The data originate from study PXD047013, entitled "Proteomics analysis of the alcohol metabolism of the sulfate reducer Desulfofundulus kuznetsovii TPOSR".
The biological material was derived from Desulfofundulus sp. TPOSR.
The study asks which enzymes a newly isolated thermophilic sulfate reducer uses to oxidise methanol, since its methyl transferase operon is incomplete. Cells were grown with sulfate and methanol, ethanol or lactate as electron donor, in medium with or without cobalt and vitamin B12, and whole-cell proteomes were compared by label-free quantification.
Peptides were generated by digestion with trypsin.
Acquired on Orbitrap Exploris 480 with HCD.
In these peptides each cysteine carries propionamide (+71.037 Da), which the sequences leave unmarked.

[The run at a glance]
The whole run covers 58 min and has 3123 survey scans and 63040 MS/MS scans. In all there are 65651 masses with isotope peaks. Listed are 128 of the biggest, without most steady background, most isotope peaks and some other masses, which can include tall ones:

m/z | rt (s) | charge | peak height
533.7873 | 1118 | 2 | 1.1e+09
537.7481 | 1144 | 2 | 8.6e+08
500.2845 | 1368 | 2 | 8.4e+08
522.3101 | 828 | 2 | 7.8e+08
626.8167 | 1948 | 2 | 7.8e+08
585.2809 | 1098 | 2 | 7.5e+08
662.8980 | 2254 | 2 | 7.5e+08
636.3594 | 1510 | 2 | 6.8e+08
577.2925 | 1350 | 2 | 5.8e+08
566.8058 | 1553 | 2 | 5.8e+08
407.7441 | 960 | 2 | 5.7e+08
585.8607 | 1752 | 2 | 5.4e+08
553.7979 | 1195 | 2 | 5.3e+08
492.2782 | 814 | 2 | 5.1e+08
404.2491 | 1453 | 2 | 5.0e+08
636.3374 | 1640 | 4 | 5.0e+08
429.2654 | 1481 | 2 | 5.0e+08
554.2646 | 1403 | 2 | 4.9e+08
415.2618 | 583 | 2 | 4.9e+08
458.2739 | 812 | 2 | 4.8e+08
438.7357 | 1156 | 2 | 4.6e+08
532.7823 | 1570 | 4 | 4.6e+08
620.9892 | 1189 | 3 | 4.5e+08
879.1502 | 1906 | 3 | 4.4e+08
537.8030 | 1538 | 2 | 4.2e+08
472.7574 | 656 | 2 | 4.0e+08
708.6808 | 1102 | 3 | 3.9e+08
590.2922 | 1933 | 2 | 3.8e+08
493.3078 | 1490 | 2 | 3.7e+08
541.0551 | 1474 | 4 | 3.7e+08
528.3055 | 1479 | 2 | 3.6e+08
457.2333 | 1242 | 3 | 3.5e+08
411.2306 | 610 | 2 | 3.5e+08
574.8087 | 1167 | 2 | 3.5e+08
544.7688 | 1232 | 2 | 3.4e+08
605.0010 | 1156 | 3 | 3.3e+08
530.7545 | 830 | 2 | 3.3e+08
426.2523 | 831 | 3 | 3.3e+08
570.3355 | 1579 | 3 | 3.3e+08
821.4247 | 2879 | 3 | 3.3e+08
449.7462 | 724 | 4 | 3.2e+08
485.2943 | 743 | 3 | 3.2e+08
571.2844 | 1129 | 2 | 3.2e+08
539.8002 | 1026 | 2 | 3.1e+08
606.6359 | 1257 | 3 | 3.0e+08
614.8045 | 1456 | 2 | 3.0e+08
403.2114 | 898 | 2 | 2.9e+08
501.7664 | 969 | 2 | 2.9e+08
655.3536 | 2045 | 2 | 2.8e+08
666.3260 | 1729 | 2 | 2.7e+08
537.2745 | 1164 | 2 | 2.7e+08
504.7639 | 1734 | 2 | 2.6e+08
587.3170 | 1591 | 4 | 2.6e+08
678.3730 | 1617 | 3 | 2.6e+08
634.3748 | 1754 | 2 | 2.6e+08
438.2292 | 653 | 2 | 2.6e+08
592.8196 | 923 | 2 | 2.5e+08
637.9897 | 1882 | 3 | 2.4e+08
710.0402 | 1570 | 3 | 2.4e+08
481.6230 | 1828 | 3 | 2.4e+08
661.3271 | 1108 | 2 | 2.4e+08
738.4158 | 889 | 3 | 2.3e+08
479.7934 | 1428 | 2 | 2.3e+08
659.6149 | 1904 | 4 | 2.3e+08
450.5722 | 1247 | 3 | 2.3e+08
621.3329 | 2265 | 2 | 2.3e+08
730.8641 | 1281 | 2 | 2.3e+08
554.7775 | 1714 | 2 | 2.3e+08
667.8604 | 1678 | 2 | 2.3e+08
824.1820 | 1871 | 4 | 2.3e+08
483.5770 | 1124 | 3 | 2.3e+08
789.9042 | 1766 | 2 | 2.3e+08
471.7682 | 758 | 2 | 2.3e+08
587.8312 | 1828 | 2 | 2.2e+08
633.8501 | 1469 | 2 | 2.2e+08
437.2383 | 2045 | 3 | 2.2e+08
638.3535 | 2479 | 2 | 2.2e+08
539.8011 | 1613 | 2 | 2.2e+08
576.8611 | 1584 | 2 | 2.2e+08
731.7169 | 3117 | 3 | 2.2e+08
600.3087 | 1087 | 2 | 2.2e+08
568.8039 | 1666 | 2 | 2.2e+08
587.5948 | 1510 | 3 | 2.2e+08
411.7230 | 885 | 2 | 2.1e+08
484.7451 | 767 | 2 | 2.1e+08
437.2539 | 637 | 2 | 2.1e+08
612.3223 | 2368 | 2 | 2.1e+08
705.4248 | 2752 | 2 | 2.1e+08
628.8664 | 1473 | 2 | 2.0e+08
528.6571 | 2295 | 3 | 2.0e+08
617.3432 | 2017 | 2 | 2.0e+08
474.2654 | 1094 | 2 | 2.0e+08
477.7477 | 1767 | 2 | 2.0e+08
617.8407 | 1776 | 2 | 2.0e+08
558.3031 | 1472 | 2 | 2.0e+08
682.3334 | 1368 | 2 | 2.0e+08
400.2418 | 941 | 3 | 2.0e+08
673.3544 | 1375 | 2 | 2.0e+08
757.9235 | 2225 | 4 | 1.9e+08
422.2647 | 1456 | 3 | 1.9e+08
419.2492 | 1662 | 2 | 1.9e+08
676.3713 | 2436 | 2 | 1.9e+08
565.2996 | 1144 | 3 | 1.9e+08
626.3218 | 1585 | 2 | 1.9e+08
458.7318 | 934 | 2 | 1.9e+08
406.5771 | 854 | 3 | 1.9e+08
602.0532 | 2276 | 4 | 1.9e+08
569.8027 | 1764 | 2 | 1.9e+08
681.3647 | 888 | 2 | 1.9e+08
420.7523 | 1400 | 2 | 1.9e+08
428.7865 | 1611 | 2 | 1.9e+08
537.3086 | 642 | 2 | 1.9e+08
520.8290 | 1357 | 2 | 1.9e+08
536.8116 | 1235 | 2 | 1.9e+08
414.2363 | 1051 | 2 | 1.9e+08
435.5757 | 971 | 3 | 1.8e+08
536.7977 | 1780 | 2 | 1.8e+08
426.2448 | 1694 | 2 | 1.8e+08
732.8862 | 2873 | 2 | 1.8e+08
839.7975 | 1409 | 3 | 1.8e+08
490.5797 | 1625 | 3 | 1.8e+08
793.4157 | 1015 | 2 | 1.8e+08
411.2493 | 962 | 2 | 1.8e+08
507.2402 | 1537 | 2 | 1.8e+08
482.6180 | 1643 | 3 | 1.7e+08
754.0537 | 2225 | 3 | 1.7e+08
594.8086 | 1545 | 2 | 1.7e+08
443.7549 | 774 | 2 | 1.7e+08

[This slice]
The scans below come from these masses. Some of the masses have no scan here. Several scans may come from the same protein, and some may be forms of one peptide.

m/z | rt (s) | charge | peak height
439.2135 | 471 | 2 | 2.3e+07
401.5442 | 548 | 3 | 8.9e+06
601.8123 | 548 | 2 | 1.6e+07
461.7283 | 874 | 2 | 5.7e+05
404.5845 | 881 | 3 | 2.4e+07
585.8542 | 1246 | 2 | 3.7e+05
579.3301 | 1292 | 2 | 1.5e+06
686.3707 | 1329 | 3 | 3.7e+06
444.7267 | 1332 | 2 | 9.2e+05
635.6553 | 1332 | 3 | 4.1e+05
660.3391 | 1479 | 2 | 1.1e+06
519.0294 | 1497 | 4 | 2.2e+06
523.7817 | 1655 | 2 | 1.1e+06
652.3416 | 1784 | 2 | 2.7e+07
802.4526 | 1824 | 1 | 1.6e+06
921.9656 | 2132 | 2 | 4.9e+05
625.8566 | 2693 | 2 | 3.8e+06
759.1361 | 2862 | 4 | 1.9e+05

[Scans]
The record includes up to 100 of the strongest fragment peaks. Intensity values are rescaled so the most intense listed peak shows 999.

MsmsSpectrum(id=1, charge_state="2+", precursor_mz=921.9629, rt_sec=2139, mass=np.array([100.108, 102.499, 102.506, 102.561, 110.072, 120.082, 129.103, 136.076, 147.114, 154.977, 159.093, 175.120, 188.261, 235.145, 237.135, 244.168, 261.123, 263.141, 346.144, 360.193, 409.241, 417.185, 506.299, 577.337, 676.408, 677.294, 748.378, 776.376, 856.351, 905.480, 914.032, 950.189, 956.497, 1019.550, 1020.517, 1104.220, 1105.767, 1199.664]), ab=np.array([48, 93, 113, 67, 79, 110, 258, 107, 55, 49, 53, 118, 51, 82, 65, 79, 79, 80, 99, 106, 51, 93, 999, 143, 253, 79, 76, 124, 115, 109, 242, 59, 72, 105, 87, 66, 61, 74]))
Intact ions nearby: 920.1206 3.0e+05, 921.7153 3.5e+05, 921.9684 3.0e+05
Proposed sequence: unidentified

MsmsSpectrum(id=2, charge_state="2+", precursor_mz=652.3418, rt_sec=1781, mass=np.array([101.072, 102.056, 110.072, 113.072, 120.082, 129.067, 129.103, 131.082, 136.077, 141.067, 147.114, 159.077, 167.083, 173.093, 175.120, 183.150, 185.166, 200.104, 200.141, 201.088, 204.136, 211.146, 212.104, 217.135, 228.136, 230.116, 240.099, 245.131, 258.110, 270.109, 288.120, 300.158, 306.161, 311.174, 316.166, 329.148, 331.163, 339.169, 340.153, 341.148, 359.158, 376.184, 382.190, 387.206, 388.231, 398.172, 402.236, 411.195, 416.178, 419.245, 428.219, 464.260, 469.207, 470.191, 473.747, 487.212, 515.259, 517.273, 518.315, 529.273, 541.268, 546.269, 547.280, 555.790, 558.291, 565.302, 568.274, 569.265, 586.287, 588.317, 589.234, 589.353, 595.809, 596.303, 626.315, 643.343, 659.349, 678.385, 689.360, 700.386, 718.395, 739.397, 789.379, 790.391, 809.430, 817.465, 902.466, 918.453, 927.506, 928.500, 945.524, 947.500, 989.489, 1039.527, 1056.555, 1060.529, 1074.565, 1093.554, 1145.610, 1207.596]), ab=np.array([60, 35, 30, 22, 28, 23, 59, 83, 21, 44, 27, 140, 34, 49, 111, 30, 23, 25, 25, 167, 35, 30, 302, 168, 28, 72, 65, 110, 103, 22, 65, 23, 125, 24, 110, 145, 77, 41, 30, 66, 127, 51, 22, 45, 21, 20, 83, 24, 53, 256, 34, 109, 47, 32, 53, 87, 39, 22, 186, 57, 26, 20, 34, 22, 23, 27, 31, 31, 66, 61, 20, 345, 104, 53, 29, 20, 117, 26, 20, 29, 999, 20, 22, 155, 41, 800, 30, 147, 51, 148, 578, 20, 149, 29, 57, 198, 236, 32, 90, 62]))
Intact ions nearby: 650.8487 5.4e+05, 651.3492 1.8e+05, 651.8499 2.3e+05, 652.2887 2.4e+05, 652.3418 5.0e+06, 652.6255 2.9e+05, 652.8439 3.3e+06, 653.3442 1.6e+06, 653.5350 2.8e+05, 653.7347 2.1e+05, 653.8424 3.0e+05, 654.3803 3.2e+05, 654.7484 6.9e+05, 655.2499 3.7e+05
Proposed sequence: ASAEQVEAVIMR
P(correct): 99%
Could also be: none
From: 3-deoxy-D-arabinoheptulosonate-7-phosphate synthase (SAMN02745219_00384, A0A1M6BBX5, Desulfofundulus thermosubterraneus)
Peaks accounted for:
175.120  y(1)+
306.161  y(2)+
419.245  y(3)+
518.315  y(4)+
589.353  y(5)+
718.395  y(6)+
817.465  y(7)+
945.524  y(8)+
1074.565  y(9)+
1145.610  y(10)+
159.077  b(2)+
230.116  b(3)+
359.158  b(4)+
586.287  b(6)+
700.386  y(6)-H2O+
927.506  y(8)-H2O+
928.500  y(8)-NH3+
464.260  y(8)-H2O++
1056.555  y(9)-H2O+
529.273  y(9)-NH3++
141.067  b(2)-H2O+
212.104  b(3)-H2O+
341.148  b(4)-H2O+
469.207  b(5)-H2O+
470.191  b(5)-NH3+
568.274  b(6)-H2O+
569.265  b(6)-NH3+
131.082  a(2)+
331.163  a(4)+
558.291  a(6)+
173.093  internal AE-CO
200.141  internal QV-CO
201.088  internal AE
228.136  internal QV
240.099  internal EQ-H2O
258.110  internal EQ
270.109  internal SAE-H2O
288.120  internal SAE
300.158  internal VEA
329.148  internal AEQ
416.178  internal SAEQ
428.219  internal AEQV
101.072  imm Q
102.056  imm E
Probably mixed in: LPFHMLYPTGK, 2+, precursor 652.35. Ions: y(1)+ 147.114, y(2)+ 204.136, b(2)+ 211.146, y(4)+ 402.236, y(5)+ 565.302, b(5)+ 626.315, y(6)+ 678.385, b(6)+ 739.397, y(7)+ 809.430, b(7)+ 902.466, y(9)+ 1093.554

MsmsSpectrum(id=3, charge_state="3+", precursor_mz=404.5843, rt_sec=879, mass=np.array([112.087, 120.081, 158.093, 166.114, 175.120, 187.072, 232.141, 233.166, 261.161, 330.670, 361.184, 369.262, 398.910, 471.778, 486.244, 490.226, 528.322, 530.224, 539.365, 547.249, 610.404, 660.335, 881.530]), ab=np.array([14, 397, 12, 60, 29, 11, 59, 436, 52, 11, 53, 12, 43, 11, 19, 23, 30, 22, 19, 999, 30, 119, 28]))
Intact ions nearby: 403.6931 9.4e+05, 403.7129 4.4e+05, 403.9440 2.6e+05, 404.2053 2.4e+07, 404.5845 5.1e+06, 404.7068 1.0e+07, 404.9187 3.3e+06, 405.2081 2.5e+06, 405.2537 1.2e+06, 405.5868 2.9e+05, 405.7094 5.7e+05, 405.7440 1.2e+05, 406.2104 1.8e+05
Proposed sequence: RIVIGAVGDRR
P(correct): 99%
Could also be: none
From: 3-deoxy-D-arabinoheptulosonate-7-phosphate synthase (SAMN02745219_00384, A0A1M6BBX5, Desulfofundulus thermosubterraneus)
Peaks accounted for:
175.120  y(1)+
166.114  y(2)++
471.778  y(9)++
528.322  y(10)++
369.262  b(3)+
539.365  b(5)+
610.404  b(6)+
881.530  b(9)+
158.093  y(1)-NH3+
486.244  y(4)-NH3+
233.166  b(4)-NH3++
398.910  precursor-NH3+++
112.087  imm R-NH3

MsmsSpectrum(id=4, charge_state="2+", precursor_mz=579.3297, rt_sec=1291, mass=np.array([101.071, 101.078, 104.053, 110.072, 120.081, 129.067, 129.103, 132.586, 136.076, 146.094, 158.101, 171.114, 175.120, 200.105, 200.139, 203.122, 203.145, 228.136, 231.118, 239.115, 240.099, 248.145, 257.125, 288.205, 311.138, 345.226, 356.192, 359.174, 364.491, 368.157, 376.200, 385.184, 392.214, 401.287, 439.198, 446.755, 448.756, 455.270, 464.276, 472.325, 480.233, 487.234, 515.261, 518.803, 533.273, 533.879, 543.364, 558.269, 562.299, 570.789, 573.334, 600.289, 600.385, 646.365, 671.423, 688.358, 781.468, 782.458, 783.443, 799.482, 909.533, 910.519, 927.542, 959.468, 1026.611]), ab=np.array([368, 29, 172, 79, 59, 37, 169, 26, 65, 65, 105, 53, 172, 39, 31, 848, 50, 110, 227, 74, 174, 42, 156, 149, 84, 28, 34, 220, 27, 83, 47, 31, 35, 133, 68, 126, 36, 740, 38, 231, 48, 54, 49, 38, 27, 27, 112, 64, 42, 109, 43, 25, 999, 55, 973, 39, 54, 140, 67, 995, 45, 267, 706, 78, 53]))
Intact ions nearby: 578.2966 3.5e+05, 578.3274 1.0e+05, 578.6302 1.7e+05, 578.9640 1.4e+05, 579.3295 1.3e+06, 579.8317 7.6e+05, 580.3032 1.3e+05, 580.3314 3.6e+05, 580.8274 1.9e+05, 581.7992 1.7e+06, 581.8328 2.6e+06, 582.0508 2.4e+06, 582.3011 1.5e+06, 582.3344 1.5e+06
Proposed sequence: MVQQAGAAILR
P(correct): 99%
Could also be: none
From: 3-deoxy-D-arabinoheptulosonate-7-phosphate synthase (SAMN02745219_00384, A0A1M6BBX5, Desulfofundulus thermosubterraneus)
Peaks accounted for:
175.120  y(1)+
288.205  y(2)+
401.287  y(3)+
472.325  y(4)+
543.364  y(5)+
600.385  y(6)+
671.423  y(7)+
799.482  y(8)+
927.542  y(9)+
464.276  y(9)++
1026.611  y(10)+
231.118  b(2)+
359.174  b(3)+
487.234  b(4)+
558.269  b(5)+
782.458  y(8)-NH3+
910.519  y(9)-NH3+
203.122  a(2)+
129.067  internal AG
200.105  internal QA
200.139  internal VQ-CO
228.136  internal VQ
257.125  internal QQ
356.192  internal VQQ
385.184  internal QQAG
101.071  imm Q
104.053  imm M

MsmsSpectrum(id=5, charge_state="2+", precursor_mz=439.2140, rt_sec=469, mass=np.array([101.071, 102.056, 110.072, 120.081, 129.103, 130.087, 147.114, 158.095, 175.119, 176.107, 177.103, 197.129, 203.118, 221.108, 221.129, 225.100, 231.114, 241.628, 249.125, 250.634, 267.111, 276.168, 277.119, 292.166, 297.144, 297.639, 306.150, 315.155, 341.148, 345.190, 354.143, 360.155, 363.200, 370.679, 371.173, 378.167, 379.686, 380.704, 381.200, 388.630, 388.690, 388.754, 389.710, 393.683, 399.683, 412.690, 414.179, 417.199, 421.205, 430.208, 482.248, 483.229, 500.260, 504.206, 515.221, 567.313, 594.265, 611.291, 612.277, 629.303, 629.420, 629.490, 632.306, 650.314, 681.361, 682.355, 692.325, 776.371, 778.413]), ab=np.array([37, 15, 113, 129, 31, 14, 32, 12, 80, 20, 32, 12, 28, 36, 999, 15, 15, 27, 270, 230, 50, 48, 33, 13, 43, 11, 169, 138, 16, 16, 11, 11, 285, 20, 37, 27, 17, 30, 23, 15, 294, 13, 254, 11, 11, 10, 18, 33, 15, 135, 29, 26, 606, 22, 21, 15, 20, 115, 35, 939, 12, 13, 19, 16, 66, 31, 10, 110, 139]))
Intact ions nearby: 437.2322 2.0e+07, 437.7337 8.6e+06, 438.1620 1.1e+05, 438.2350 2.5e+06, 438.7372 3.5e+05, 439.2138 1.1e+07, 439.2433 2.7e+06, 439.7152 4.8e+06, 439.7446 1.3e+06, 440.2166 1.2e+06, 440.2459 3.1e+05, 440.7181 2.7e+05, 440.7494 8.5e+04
Proposed sequence: TFEHSTR
P(correct): 99%
Could also be: none
From: 3-deoxy-D-arabinoheptulosonate-7-phosphate synthase (SAMN02745219_00384, A0A1M6BBX5, Desulfofundulus thermosubterraneus)
Peaks accounted for:
175.119  y(1)+
276.168  y(2)+
363.200  y(3)+
500.260  y(4)+
250.634  y(4)++
629.303  y(5)+
315.155  y(5)++
776.371  y(6)+
388.690  y(6)++
249.125  b(2)+
378.167  b(3)+
158.095  y(1)-NH3+
345.190  y(3)-H2O+
482.248  y(4)-H2O+
483.229  y(4)-NH3+
241.628  y(4)-H2O++
611.291  y(5)-H2O+
612.277  y(5)-NH3+
306.150  y(5)-H2O++
379.686  y(6)-H2O++
231.114  b(2)-H2O+
360.155  b(3)-H2O+
221.129  a(2)+
430.208  precursor-H2O++
225.100  internal HS
267.111  internal EH
277.119  internal FE
354.143  internal EHS
414.179  internal FEH
102.056  imm E
110.072  imm H
120.081  imm F

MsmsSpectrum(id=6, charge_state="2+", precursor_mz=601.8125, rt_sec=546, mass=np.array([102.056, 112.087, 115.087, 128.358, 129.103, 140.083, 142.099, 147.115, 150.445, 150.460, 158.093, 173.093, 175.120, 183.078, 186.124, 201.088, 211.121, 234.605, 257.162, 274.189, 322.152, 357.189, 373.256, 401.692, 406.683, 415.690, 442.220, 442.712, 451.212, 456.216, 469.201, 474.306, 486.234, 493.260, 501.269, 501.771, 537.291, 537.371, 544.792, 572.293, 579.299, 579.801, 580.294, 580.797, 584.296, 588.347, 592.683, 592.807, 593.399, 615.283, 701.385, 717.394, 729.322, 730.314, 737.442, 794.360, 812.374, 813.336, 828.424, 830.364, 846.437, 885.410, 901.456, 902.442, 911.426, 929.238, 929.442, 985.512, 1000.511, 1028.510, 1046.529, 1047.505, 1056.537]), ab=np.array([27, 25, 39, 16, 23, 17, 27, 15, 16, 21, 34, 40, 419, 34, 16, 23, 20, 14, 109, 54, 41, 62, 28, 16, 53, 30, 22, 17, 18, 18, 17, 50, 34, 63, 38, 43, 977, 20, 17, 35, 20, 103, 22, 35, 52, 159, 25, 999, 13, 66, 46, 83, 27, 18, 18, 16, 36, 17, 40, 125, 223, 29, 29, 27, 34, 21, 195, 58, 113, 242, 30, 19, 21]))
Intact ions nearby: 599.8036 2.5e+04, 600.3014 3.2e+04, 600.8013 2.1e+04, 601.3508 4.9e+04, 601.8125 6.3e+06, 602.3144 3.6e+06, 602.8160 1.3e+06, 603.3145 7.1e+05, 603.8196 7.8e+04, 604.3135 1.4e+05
Proposed sequence: EAREENTVVR
P(correct): 99%
Could also be: none
From: a variant or close relative of 3-deoxy-D-arabinoheptulosonate-7-phosphate synthase (SAMN02745219_00384, A0A1M6BBX5, Desulfofundulus thermosubterraneus)
Peaks accounted for:
175.120  y(1)+
274.189  y(2)+
373.256  y(3)+
474.306  y(4)+
588.347  y(5)+
717.394  y(6)+
846.437  y(7)+
501.771  y(8)++
537.291  y(9)++
201.088  b(2)+
357.189  b(3)+
486.234  b(4)+
615.283  b(5)+
729.322  b(6)+
830.364  b(7)+
415.690  b(7)++
929.442  b(8)+
1028.510  b(9)+
158.093  y(1)-NH3+
257.162  y(2)-NH3+
828.424  y(7)-H2O+
985.512  y(8)-NH3+
493.260  y(8)-NH3++
1056.537  y(9)-NH3+
183.078  b(2)-H2O+
469.201  b(4)-NH3+
813.336  b(7)-NH3+
406.683  b(7)-H2O++
911.426  b(8)-H2O+
456.216  b(8)-H2O++
102.056  a(1)+
173.093  a(2)+
1000.511  a(9)+
592.807  precursor-H2O++
112.087  imm R-NH3

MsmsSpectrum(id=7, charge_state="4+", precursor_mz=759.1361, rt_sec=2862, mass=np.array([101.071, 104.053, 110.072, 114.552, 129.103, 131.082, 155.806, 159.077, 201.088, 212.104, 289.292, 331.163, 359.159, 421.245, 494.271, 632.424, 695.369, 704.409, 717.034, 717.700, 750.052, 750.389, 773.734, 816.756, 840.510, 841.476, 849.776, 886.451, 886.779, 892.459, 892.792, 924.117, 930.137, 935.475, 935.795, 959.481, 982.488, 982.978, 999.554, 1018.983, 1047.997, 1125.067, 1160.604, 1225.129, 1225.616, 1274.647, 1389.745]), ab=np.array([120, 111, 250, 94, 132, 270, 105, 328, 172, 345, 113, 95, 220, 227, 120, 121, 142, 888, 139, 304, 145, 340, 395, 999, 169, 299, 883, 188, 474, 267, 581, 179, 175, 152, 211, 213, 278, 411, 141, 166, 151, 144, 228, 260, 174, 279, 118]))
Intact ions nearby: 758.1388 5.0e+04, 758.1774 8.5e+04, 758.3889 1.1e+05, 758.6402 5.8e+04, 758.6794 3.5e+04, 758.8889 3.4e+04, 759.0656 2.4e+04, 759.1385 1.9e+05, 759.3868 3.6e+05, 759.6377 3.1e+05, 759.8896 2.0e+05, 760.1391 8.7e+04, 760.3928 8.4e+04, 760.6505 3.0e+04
Proposed sequence: ASAEQVEAVIMRLEECGFSAHPIYGVR
P(correct): 90%
Could also be: none
From: 3-deoxy-D-arabinoheptulosonate-7-phosphate synthase (SAMN02745219_00384, A0A1M6BBX5, Desulfofundulus thermosubterraneus)
Peaks accounted for:
494.271  y(4)+
704.409  y(6)+
841.476  y(7)+
421.245  y(7)++
999.554  y(9)+
717.034  y(18)+++
750.052  y(19)+++
773.734  y(20)+++
816.756  y(21)+++
849.776  y(22)+++
892.459  y(23)+++
935.475  y(24)+++
159.077  b(2)+
359.159  b(4)+
212.104  b(3)-H2O+
131.082  a(2)+
331.163  a(4)+
201.088  internal AE
101.071  imm Q
104.053  imm M
110.072  imm H
750.389  y(19)+++ 13C
892.792  y(23)+++ 13C

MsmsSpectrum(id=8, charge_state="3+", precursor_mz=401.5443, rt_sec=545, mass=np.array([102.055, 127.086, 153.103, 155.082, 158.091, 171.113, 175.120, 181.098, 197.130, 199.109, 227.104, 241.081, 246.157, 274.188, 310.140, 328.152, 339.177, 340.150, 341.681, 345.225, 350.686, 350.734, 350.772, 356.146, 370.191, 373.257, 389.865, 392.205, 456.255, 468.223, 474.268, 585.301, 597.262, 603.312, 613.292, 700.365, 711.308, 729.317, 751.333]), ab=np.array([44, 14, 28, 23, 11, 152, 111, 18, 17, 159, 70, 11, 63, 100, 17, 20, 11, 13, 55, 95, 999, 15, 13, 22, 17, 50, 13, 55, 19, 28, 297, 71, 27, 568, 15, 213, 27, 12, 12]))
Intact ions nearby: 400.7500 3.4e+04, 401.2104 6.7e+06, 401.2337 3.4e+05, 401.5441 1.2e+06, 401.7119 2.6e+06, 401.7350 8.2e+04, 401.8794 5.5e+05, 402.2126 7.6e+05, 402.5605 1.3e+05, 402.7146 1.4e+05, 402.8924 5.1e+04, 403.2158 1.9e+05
The same neutral mass as scan 6, in a different charge state and at about the same time. Shared peaks include that scan's b(6)+, y(1)+, y(2)+ and y(3)+.
Proposed sequence: EAREENTVVR
P(correct): 90%
Could also be: none
From: a variant or close relative of 3-deoxy-D-arabinoheptulosonate-7-phosphate synthase (SAMN02745219_00384, A0A1M6BBX5, Desulfofundulus thermosubterraneus)
Peaks accounted for:
175.120  y(1)+
274.188  y(2)+
373.257  y(3)+
729.317  b(6)+
158.091  y(1)-NH3+
700.365  y(6)-NH3+
350.686  y(6)-NH3++
339.177  b(3)-H2O+
468.223  b(4)-H2O+
597.262  b(5)-H2O+
711.308  b(6)-H2O+
102.055  a(1)+
Probably mixed in: TPEEVAR, 2+, precursor 401.21. Ions: b(2)+ 199.109, y(2)+ 246.157, b(3)+ 328.152, y(3)+ 345.225, y(4)+ 474.268, y(5)+ 603.312

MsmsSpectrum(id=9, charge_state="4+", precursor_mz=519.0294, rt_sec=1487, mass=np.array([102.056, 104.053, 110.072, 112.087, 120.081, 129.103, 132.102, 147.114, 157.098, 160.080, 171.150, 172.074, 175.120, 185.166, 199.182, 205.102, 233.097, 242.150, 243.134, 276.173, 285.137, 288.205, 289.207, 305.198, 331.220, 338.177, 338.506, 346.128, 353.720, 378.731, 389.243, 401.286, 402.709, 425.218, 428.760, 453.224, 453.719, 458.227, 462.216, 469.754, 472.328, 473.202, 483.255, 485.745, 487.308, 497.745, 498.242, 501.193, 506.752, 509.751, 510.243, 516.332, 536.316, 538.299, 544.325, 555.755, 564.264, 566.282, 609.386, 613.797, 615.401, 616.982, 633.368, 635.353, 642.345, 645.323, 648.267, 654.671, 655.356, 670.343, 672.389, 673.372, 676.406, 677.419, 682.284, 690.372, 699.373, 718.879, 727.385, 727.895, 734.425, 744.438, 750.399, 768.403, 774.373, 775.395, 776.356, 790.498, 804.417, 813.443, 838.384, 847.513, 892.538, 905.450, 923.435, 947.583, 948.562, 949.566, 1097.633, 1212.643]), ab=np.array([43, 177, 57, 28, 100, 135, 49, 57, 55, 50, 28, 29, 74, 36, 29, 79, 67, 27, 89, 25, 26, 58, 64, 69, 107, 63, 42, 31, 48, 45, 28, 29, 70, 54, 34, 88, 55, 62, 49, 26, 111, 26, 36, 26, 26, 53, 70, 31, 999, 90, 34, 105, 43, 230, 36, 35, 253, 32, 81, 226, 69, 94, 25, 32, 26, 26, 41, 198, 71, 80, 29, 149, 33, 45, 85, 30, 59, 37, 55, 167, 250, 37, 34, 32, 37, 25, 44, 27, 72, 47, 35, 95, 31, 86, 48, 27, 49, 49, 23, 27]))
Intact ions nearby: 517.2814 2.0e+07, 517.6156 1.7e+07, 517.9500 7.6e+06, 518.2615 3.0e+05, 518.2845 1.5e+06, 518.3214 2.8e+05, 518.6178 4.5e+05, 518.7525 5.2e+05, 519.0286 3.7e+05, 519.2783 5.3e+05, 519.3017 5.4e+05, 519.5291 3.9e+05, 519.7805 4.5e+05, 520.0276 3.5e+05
Proposed sequence: SLSHLPVIVDPSH[Oxidation]ATGDRR
P(correct): 65%
Could also be: SLSHLPVIVDP[Oxidation]SHATGDRR (5%); something unlisted (30%)
Same sequence; the site is what is uncertain.
From: 3-deoxy-D-arabinoheptulosonate-7-phosphate synthase (SAMN02745219_00384, A0A1M6BBX5, Desulfofundulus thermosubterraneus), if the peptide is right
Fragments explained for the leading candidate:
175.120  y(1)+
331.220  y(2)+
338.177  y(6)++
458.227  y(8)++
506.752  y(9)++
564.264  y(10)++
613.797  y(11)++
670.343  y(12)++
768.403  y(14)++
425.218  b(4)+
538.299  b(5)+
635.353  b(6)+
734.425  b(7)+
847.513  b(8)+
243.134  y(4)-H2O++
497.745  y(9)-H2O++
498.242  y(9)-NH3++
555.755  y(10)-NH3++
110.072  imm H
112.087  imm R-NH3

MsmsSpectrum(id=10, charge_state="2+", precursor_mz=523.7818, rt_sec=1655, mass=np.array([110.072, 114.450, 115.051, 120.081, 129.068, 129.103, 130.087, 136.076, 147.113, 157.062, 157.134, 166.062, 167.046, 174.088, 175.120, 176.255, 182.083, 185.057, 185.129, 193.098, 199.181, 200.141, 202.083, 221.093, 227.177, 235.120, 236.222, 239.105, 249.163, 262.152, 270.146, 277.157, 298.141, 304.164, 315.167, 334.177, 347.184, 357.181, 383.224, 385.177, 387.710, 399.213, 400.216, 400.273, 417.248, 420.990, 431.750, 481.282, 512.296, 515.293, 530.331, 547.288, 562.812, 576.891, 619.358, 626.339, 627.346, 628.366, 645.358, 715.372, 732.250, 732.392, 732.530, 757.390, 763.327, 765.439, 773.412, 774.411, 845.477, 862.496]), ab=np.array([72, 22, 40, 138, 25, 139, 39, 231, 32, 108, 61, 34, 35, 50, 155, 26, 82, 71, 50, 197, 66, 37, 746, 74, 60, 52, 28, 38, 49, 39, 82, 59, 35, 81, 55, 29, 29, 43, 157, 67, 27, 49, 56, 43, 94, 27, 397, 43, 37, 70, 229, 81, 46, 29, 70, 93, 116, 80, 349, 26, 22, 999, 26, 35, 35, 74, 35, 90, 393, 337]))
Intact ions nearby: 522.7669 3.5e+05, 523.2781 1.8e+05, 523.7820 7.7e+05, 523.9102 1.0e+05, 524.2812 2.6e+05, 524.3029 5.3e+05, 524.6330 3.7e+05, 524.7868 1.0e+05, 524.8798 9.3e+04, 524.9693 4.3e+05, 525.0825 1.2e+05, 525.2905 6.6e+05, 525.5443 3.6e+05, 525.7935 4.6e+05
Proposed sequence: SNISDLIER
P(correct): 99%
Could also be: none
From: Transcriptional regulator CtsR (SAMN02745219_02747, A0A1M6JYY4, Desulfofundulus thermosubterraneus)
Peaks accounted for:
175.120  y(1)+
304.164  y(2)+
417.248  y(3)+
530.331  y(4)+
645.358  y(5)+
732.392  y(6)+
845.477  y(7)+
202.083  b(2)+
315.167  b(3)+
627.346  y(5)-H2O+
715.372  y(6)-NH3+
185.057  b(2)-NH3+
298.141  b(3)-NH3+
385.177  b(4)-NH3+
174.088  a(2)+
199.181  internal LI-CO
227.177  internal LI
Probably mixed in: GYILYVPHIDKPR, 3+, precursor 524.30. Ions: b(2)+ 221.093, b(3)+ 334.177, y(4)+ 515.293, y(6)+ 765.439, y(7)+ 862.496

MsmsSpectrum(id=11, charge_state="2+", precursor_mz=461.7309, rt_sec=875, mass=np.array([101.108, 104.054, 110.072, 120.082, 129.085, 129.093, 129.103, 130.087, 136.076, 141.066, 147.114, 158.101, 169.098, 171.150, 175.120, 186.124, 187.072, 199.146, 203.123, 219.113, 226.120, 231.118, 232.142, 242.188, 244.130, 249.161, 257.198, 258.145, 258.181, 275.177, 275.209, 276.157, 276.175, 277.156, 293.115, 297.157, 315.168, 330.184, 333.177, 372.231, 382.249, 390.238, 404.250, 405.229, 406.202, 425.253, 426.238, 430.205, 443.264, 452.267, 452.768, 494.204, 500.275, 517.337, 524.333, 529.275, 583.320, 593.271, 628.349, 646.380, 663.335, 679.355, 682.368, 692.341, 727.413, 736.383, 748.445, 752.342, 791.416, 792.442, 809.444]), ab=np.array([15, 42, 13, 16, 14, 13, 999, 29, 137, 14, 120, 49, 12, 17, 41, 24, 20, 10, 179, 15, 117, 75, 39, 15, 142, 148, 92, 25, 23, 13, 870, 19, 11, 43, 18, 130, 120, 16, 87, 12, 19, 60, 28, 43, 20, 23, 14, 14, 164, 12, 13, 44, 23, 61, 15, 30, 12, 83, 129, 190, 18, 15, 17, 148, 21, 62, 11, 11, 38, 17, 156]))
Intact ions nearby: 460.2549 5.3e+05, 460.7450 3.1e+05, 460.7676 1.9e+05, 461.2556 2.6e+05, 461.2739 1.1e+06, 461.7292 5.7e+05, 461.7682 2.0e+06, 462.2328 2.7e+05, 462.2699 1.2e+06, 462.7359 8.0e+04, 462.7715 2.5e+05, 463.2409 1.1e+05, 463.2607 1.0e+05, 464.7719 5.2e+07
Proposed sequence: MVVVM[Oxidation]DGR
P(correct): 90%
Could also be: none
From: 3-deoxy-D-arabinoheptulosonate-7-phosphate synthase (SAMN02745219_00384, A0A1M6BBX5, Desulfofundulus thermosubterraneus)
Peaks accounted for:
175.120  y(1)+
232.142  y(2)+
494.204  y(4)+
593.271  y(5)+
692.341  y(6)+
791.416  y(7)+
231.118  b(2)+
330.184  b(3)+
430.205  y(4)-CH4SO+
529.275  y(5)-CH4SO+
727.413  y(7)-CH4SO+
203.123  a(2)+
104.054  imm M
Probably mixed in: LYELKEK, 2+, precursor 461.77. Ions: y(1)+ 147.114, y(2)+ 276.157, b(2)+ 277.156, y(3)+ 404.250, b(3)+ 406.202, y(4)+ 517.337, y(5)+ 646.380, y(6)+ 809.444

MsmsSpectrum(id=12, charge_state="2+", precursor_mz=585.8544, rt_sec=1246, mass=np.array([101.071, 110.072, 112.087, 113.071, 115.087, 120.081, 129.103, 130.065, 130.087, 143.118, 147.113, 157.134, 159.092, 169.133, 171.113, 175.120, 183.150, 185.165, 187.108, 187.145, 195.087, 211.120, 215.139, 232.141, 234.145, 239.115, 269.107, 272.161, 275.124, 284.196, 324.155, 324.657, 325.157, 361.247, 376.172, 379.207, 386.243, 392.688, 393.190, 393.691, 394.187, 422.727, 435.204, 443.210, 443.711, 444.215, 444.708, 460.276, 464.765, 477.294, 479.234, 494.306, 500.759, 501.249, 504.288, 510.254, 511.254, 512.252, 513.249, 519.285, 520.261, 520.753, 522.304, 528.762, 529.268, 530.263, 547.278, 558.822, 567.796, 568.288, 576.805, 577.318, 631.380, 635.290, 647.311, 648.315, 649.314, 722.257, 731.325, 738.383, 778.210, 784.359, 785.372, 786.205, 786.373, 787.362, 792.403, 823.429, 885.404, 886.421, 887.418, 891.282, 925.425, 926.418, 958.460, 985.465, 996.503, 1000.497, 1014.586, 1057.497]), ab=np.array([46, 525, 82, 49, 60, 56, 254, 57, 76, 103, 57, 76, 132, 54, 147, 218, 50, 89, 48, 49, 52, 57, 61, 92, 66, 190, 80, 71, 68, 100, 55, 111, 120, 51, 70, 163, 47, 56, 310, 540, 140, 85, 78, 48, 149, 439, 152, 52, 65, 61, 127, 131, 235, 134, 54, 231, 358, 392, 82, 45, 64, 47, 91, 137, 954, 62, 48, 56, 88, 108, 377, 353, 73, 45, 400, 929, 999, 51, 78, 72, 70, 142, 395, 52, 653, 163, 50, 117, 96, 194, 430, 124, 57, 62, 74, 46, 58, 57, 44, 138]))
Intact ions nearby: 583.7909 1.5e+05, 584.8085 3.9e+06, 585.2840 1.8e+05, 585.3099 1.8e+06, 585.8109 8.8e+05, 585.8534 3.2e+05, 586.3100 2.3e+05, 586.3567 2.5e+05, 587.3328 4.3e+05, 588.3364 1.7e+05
Proposed sequence: not identified

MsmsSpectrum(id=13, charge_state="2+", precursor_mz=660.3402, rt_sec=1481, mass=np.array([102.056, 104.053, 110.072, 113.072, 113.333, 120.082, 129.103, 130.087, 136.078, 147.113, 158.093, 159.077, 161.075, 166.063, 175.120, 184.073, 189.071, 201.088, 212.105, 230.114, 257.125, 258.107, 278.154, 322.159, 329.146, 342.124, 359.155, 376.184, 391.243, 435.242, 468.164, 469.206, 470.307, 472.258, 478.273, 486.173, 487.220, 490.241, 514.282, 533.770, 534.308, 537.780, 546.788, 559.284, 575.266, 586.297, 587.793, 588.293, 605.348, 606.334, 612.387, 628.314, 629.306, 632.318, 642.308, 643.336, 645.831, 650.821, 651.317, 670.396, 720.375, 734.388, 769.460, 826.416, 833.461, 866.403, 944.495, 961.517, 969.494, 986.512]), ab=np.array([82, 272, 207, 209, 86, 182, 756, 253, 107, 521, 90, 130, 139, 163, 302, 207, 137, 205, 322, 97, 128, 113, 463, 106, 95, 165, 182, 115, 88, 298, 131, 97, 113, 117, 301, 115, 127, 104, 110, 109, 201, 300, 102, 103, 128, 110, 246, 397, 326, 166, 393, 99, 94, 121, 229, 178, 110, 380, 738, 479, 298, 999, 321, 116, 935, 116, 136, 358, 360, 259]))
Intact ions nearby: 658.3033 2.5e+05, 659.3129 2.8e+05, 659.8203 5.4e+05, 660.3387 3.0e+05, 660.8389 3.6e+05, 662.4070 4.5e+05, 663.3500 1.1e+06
Against scan 2, this peptide measures about 16.00 Da heavier. Shared peaks include scan 2's b(2)+, b(3)+, b(4)+ and y(1)+. Shifted by that mass: that scan's y(2)+ to 322.159, y(3)+ to 435.242, y(4)+ to 534.308, y(5)+ to 605.348, y(6)+ to 734.388.
Proposed sequence: ASAEQVEAVIM[Oxidation]R
P(correct): 99%
Could also be: none
From: 3-deoxy-D-arabinoheptulosonate-7-phosphate synthase (SAMN02745219_00384, A0A1M6BBX5, Desulfofundulus thermosubterraneus)
Peaks accounted for:
175.120  y(1)+
322.159  y(2)+
435.242  y(3)+
534.308  y(4)+
605.348  y(5)+
734.388  y(6)+
833.461  y(7)+
961.517  y(8)+
159.077  b(2)+
230.114  b(3)+
359.155  b(4)+
487.220  b(5)+
158.093  y(1)-NH3+
670.396  y(6)-CH4SO+
769.460  y(7)-CH4SO+
944.495  y(8)-NH3+
472.258  y(8)-H2O++
212.105  b(3)-H2O+
469.206  b(5)-H2O+
329.146  internal AEQ
102.056  imm E
104.053  imm M

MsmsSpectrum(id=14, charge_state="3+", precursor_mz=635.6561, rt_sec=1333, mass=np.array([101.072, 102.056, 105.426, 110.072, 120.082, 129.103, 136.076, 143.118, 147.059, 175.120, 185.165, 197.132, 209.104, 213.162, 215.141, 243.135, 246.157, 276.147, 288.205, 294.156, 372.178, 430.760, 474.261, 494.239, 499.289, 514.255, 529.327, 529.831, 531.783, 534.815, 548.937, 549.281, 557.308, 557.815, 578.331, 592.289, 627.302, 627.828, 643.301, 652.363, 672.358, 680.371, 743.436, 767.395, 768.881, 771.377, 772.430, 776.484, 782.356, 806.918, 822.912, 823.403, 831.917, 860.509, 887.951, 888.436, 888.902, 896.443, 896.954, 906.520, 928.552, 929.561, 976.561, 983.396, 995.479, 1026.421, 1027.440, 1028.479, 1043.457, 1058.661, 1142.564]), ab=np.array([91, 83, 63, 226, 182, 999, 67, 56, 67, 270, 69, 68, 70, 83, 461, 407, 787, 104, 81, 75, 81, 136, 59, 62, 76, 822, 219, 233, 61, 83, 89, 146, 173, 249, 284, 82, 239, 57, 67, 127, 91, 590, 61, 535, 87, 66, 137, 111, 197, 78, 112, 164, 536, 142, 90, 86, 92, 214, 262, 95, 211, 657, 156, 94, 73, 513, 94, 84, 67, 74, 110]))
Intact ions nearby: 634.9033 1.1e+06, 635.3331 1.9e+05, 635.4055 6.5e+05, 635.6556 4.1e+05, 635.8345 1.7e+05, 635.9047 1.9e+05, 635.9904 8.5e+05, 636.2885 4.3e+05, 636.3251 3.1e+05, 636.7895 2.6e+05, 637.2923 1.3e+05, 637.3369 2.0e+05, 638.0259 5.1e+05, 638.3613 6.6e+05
Proposed sequence: LEECGFSAHPIYGVRR
P(correct): 99%
Could also be: none
From: 3-deoxy-D-arabinoheptulosonate-7-phosphate synthase (SAMN02745219_00384, A0A1M6BBX5, Desulfofundulus thermosubterraneus)
Peaks accounted for:
175.120  y(1)+
860.509  y(7)+
430.760  y(7)++
499.289  y(8)++
534.815  y(9)++
578.331  y(10)++
680.371  y(12)++
767.395  y(13)++
831.917  y(14)++
896.443  y(15)++
243.135  b(2)+
372.178  b(3)+
822.912  y(14)-H2O++
823.403  y(14)-NH3++
1027.440  b(9)-H2O+
215.141  a(2)+
102.056  imm E
110.072  imm H
120.082  imm F
136.076  imm Y

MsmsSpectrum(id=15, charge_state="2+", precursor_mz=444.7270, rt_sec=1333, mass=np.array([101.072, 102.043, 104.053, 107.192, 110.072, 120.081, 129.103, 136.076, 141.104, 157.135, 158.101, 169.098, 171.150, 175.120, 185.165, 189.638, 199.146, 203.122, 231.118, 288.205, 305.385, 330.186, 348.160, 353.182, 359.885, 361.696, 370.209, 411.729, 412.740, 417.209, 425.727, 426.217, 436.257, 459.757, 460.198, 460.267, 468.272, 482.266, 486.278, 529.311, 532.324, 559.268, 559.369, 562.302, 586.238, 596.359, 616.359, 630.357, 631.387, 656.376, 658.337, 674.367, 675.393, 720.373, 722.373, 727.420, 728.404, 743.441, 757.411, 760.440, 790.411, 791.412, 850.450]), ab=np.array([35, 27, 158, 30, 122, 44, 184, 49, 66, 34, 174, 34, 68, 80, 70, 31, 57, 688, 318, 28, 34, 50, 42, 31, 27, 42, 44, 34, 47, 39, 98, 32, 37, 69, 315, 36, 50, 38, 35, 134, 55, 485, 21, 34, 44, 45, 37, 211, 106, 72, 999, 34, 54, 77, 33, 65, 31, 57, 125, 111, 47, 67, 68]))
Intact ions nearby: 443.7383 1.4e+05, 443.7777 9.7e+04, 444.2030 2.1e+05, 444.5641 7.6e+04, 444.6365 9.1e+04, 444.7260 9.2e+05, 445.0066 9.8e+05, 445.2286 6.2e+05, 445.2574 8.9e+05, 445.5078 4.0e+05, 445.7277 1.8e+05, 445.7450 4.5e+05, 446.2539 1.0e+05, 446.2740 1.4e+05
Relative to scan 11, the neutral mass is about 34.01 Da lighter. Recurring here: that scan's b(2)+, b(3)+ and y(1)+. Shifted by that mass: that scan's y(4)+ to 460.198, y(5)+ to 559.268, y(6)+ to 658.337, y(7)+ to 757.411.
Proposed sequence: MVVVMD[Dehydrated]GR
P(correct): 85%
Could also be: something unlisted (15%)
From: 3-deoxy-D-arabinoheptulosonate-7-phosphate synthase (SAMN02745219_00384, A0A1M6BBX5, Desulfofundulus thermosubterraneus)
Peaks accounted for:
175.120  y(1)+
460.198  y(4)+
559.268  y(5)+
658.337  y(6)+
757.411  y(7)+
231.118  b(2)+
330.186  b(3)+
203.122  a(2)+
171.150  internal VV-CO
199.146  internal VV
104.053  imm M

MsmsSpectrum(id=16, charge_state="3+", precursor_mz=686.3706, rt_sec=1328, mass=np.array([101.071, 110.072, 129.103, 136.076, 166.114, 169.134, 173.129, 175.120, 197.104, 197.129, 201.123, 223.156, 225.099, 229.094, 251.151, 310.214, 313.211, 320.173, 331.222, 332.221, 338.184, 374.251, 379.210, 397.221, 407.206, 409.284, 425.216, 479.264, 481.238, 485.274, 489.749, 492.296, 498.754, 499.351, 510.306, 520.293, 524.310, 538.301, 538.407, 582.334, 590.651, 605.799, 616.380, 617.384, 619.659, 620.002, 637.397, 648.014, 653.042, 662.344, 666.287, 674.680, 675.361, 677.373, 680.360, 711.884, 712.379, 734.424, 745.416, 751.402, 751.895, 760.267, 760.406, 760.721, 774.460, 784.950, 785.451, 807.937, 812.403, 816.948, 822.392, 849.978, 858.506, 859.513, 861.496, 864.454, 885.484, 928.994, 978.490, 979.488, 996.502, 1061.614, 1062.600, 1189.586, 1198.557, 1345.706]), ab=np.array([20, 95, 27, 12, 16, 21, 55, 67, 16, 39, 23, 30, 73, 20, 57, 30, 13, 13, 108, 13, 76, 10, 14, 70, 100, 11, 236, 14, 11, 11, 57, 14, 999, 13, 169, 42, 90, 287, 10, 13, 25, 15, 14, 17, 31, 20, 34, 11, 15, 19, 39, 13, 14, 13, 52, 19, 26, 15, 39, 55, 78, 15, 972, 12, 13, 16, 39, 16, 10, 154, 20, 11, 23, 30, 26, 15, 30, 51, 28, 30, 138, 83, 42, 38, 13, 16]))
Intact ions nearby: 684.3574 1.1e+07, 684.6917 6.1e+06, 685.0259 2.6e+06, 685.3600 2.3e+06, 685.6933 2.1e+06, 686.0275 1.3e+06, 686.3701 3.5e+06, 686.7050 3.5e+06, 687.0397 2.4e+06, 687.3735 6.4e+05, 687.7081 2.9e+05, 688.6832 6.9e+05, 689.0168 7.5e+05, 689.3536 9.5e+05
Proposed sequence: SLSHLPVIVDPSHATGDRR
P(correct): 99%
Could also be: none
From: 3-deoxy-D-arabinoheptulosonate-7-phosphate synthase (SAMN02745219_00384, A0A1M6BBX5, Desulfofundulus thermosubterraneus)
Peaks accounted for:
175.120  y(1)+
331.222  y(2)+
166.114  y(2)++
675.361  y(6)+
338.184  y(6)++
996.502  y(9)+
498.754  y(9)++
605.799  y(11)++
662.344  y(12)++
711.884  y(13)++
760.406  y(14)++
816.948  y(15)++
885.484  y(16)++
590.651  y(16)+++
928.994  y(17)++
201.123  b(2)+
425.216  b(4)+
538.301  b(5)+
734.424  b(7)+
1061.614  b(10)+
313.211  y(2)-H2O+
978.490  y(9)-H2O+
489.749  y(9)-H2O++
751.402  y(14)-H2O++
751.895  y(14)-NH3++
807.937  y(15)-H2O++
407.206  b(4)-H2O+
520.293  b(5)-H2O+
173.129  a(2)+
397.221  a(4)+
510.306  a(5)+
680.360  precursor-H2O+++
169.134  internal PV-CO
197.104  internal SH-CO
197.129  internal PV
223.156  internal HL-CO
225.099  internal SH
251.151  internal HL
310.214  internal LPV
409.284  internal PVIV
524.310  internal PVIVD
110.072  imm H
979.488  y(9)-H2O+ 13C

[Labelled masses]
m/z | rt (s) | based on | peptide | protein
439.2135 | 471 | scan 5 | TFEHSTR | 3-deoxy-D-arabinoheptulosonate-7-phosphate synthase (A0A1M6BBX5)
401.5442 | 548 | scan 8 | EAREENTVVR | a variant or close relative of 3-deoxy-D-arabinoheptulosonate-7-phosphate synthase (A0A1M6BBX5)
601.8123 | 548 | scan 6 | EAREENTVVR | a variant or close relative of 3-deoxy-D-arabinoheptulosonate-7-phosphate synthase (A0A1M6BBX5)
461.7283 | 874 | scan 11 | MVVVM[Oxidation]DGR | 3-deoxy-D-arabinoheptulosonate-7-phosphate synthase (A0A1M6BBX5)
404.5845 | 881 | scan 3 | RIVIGAVGDRR | 3-deoxy-D-arabinoheptulosonate-7-phosphate synthase (A0A1M6BBX5)
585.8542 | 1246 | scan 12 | no label | -
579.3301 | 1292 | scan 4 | MVQQAGAAILR | 3-deoxy-D-arabinoheptulosonate-7-phosphate synthase (A0A1M6BBX5)
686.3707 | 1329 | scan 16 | SLSHLPVIVDPSHATGDRR | 3-deoxy-D-arabinoheptulosonate-7-phosphate synthase (A0A1M6BBX5)
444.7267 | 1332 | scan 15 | MVVVMD[Dehydrated]GR | 3-deoxy-D-arabinoheptulosonate-7-phosphate synthase (A0A1M6BBX5)
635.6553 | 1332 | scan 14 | LEECGFSAHPIYGVRR | 3-deoxy-D-arabinoheptulosonate-7-phosphate synthase (A0A1M6BBX5)
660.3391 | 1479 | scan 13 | ASAEQVEAVIM[Oxidation]R | 3-deoxy-D-arabinoheptulosonate-7-phosphate synthase (A0A1M6BBX5)
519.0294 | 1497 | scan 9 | SLSHLPVIVDPSH[Oxidation]ATGDRR (uncertain) | 3-deoxy-D-arabinoheptulosonate-7-phosphate synthase (A0A1M6BBX5), if the peptide is right
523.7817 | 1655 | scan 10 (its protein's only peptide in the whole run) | SNISDLIER | Transcriptional regulator CtsR (A0A1M6JYY4) (rests on one peptide)
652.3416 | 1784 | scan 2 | ASAEQVEAVIMR | 3-deoxy-D-arabinoheptulosonate-7-phosphate synthase (A0A1M6BBX5)
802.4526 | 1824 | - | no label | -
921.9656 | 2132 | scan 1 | no label | -
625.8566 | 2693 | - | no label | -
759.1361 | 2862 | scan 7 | ASAEQVEAVIMRLEECGFSAHPIYGVR | 3-deoxy-D-arabinoheptulosonate-7-phosphate synthase (A0A1M6BBX5)

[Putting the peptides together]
- Scans 2, 3, 4, 5, 6, 7, 8, 11, 13, 14, 15 and 16: 9 peptides of 3-deoxy-D-arabinoheptulosonate-7-phosphate synthase (SAMN02745219_00384, A0A1M6BBX5, Desulfofundulus thermosubterraneus) or of its close relatives. Scan 9 may belong here too.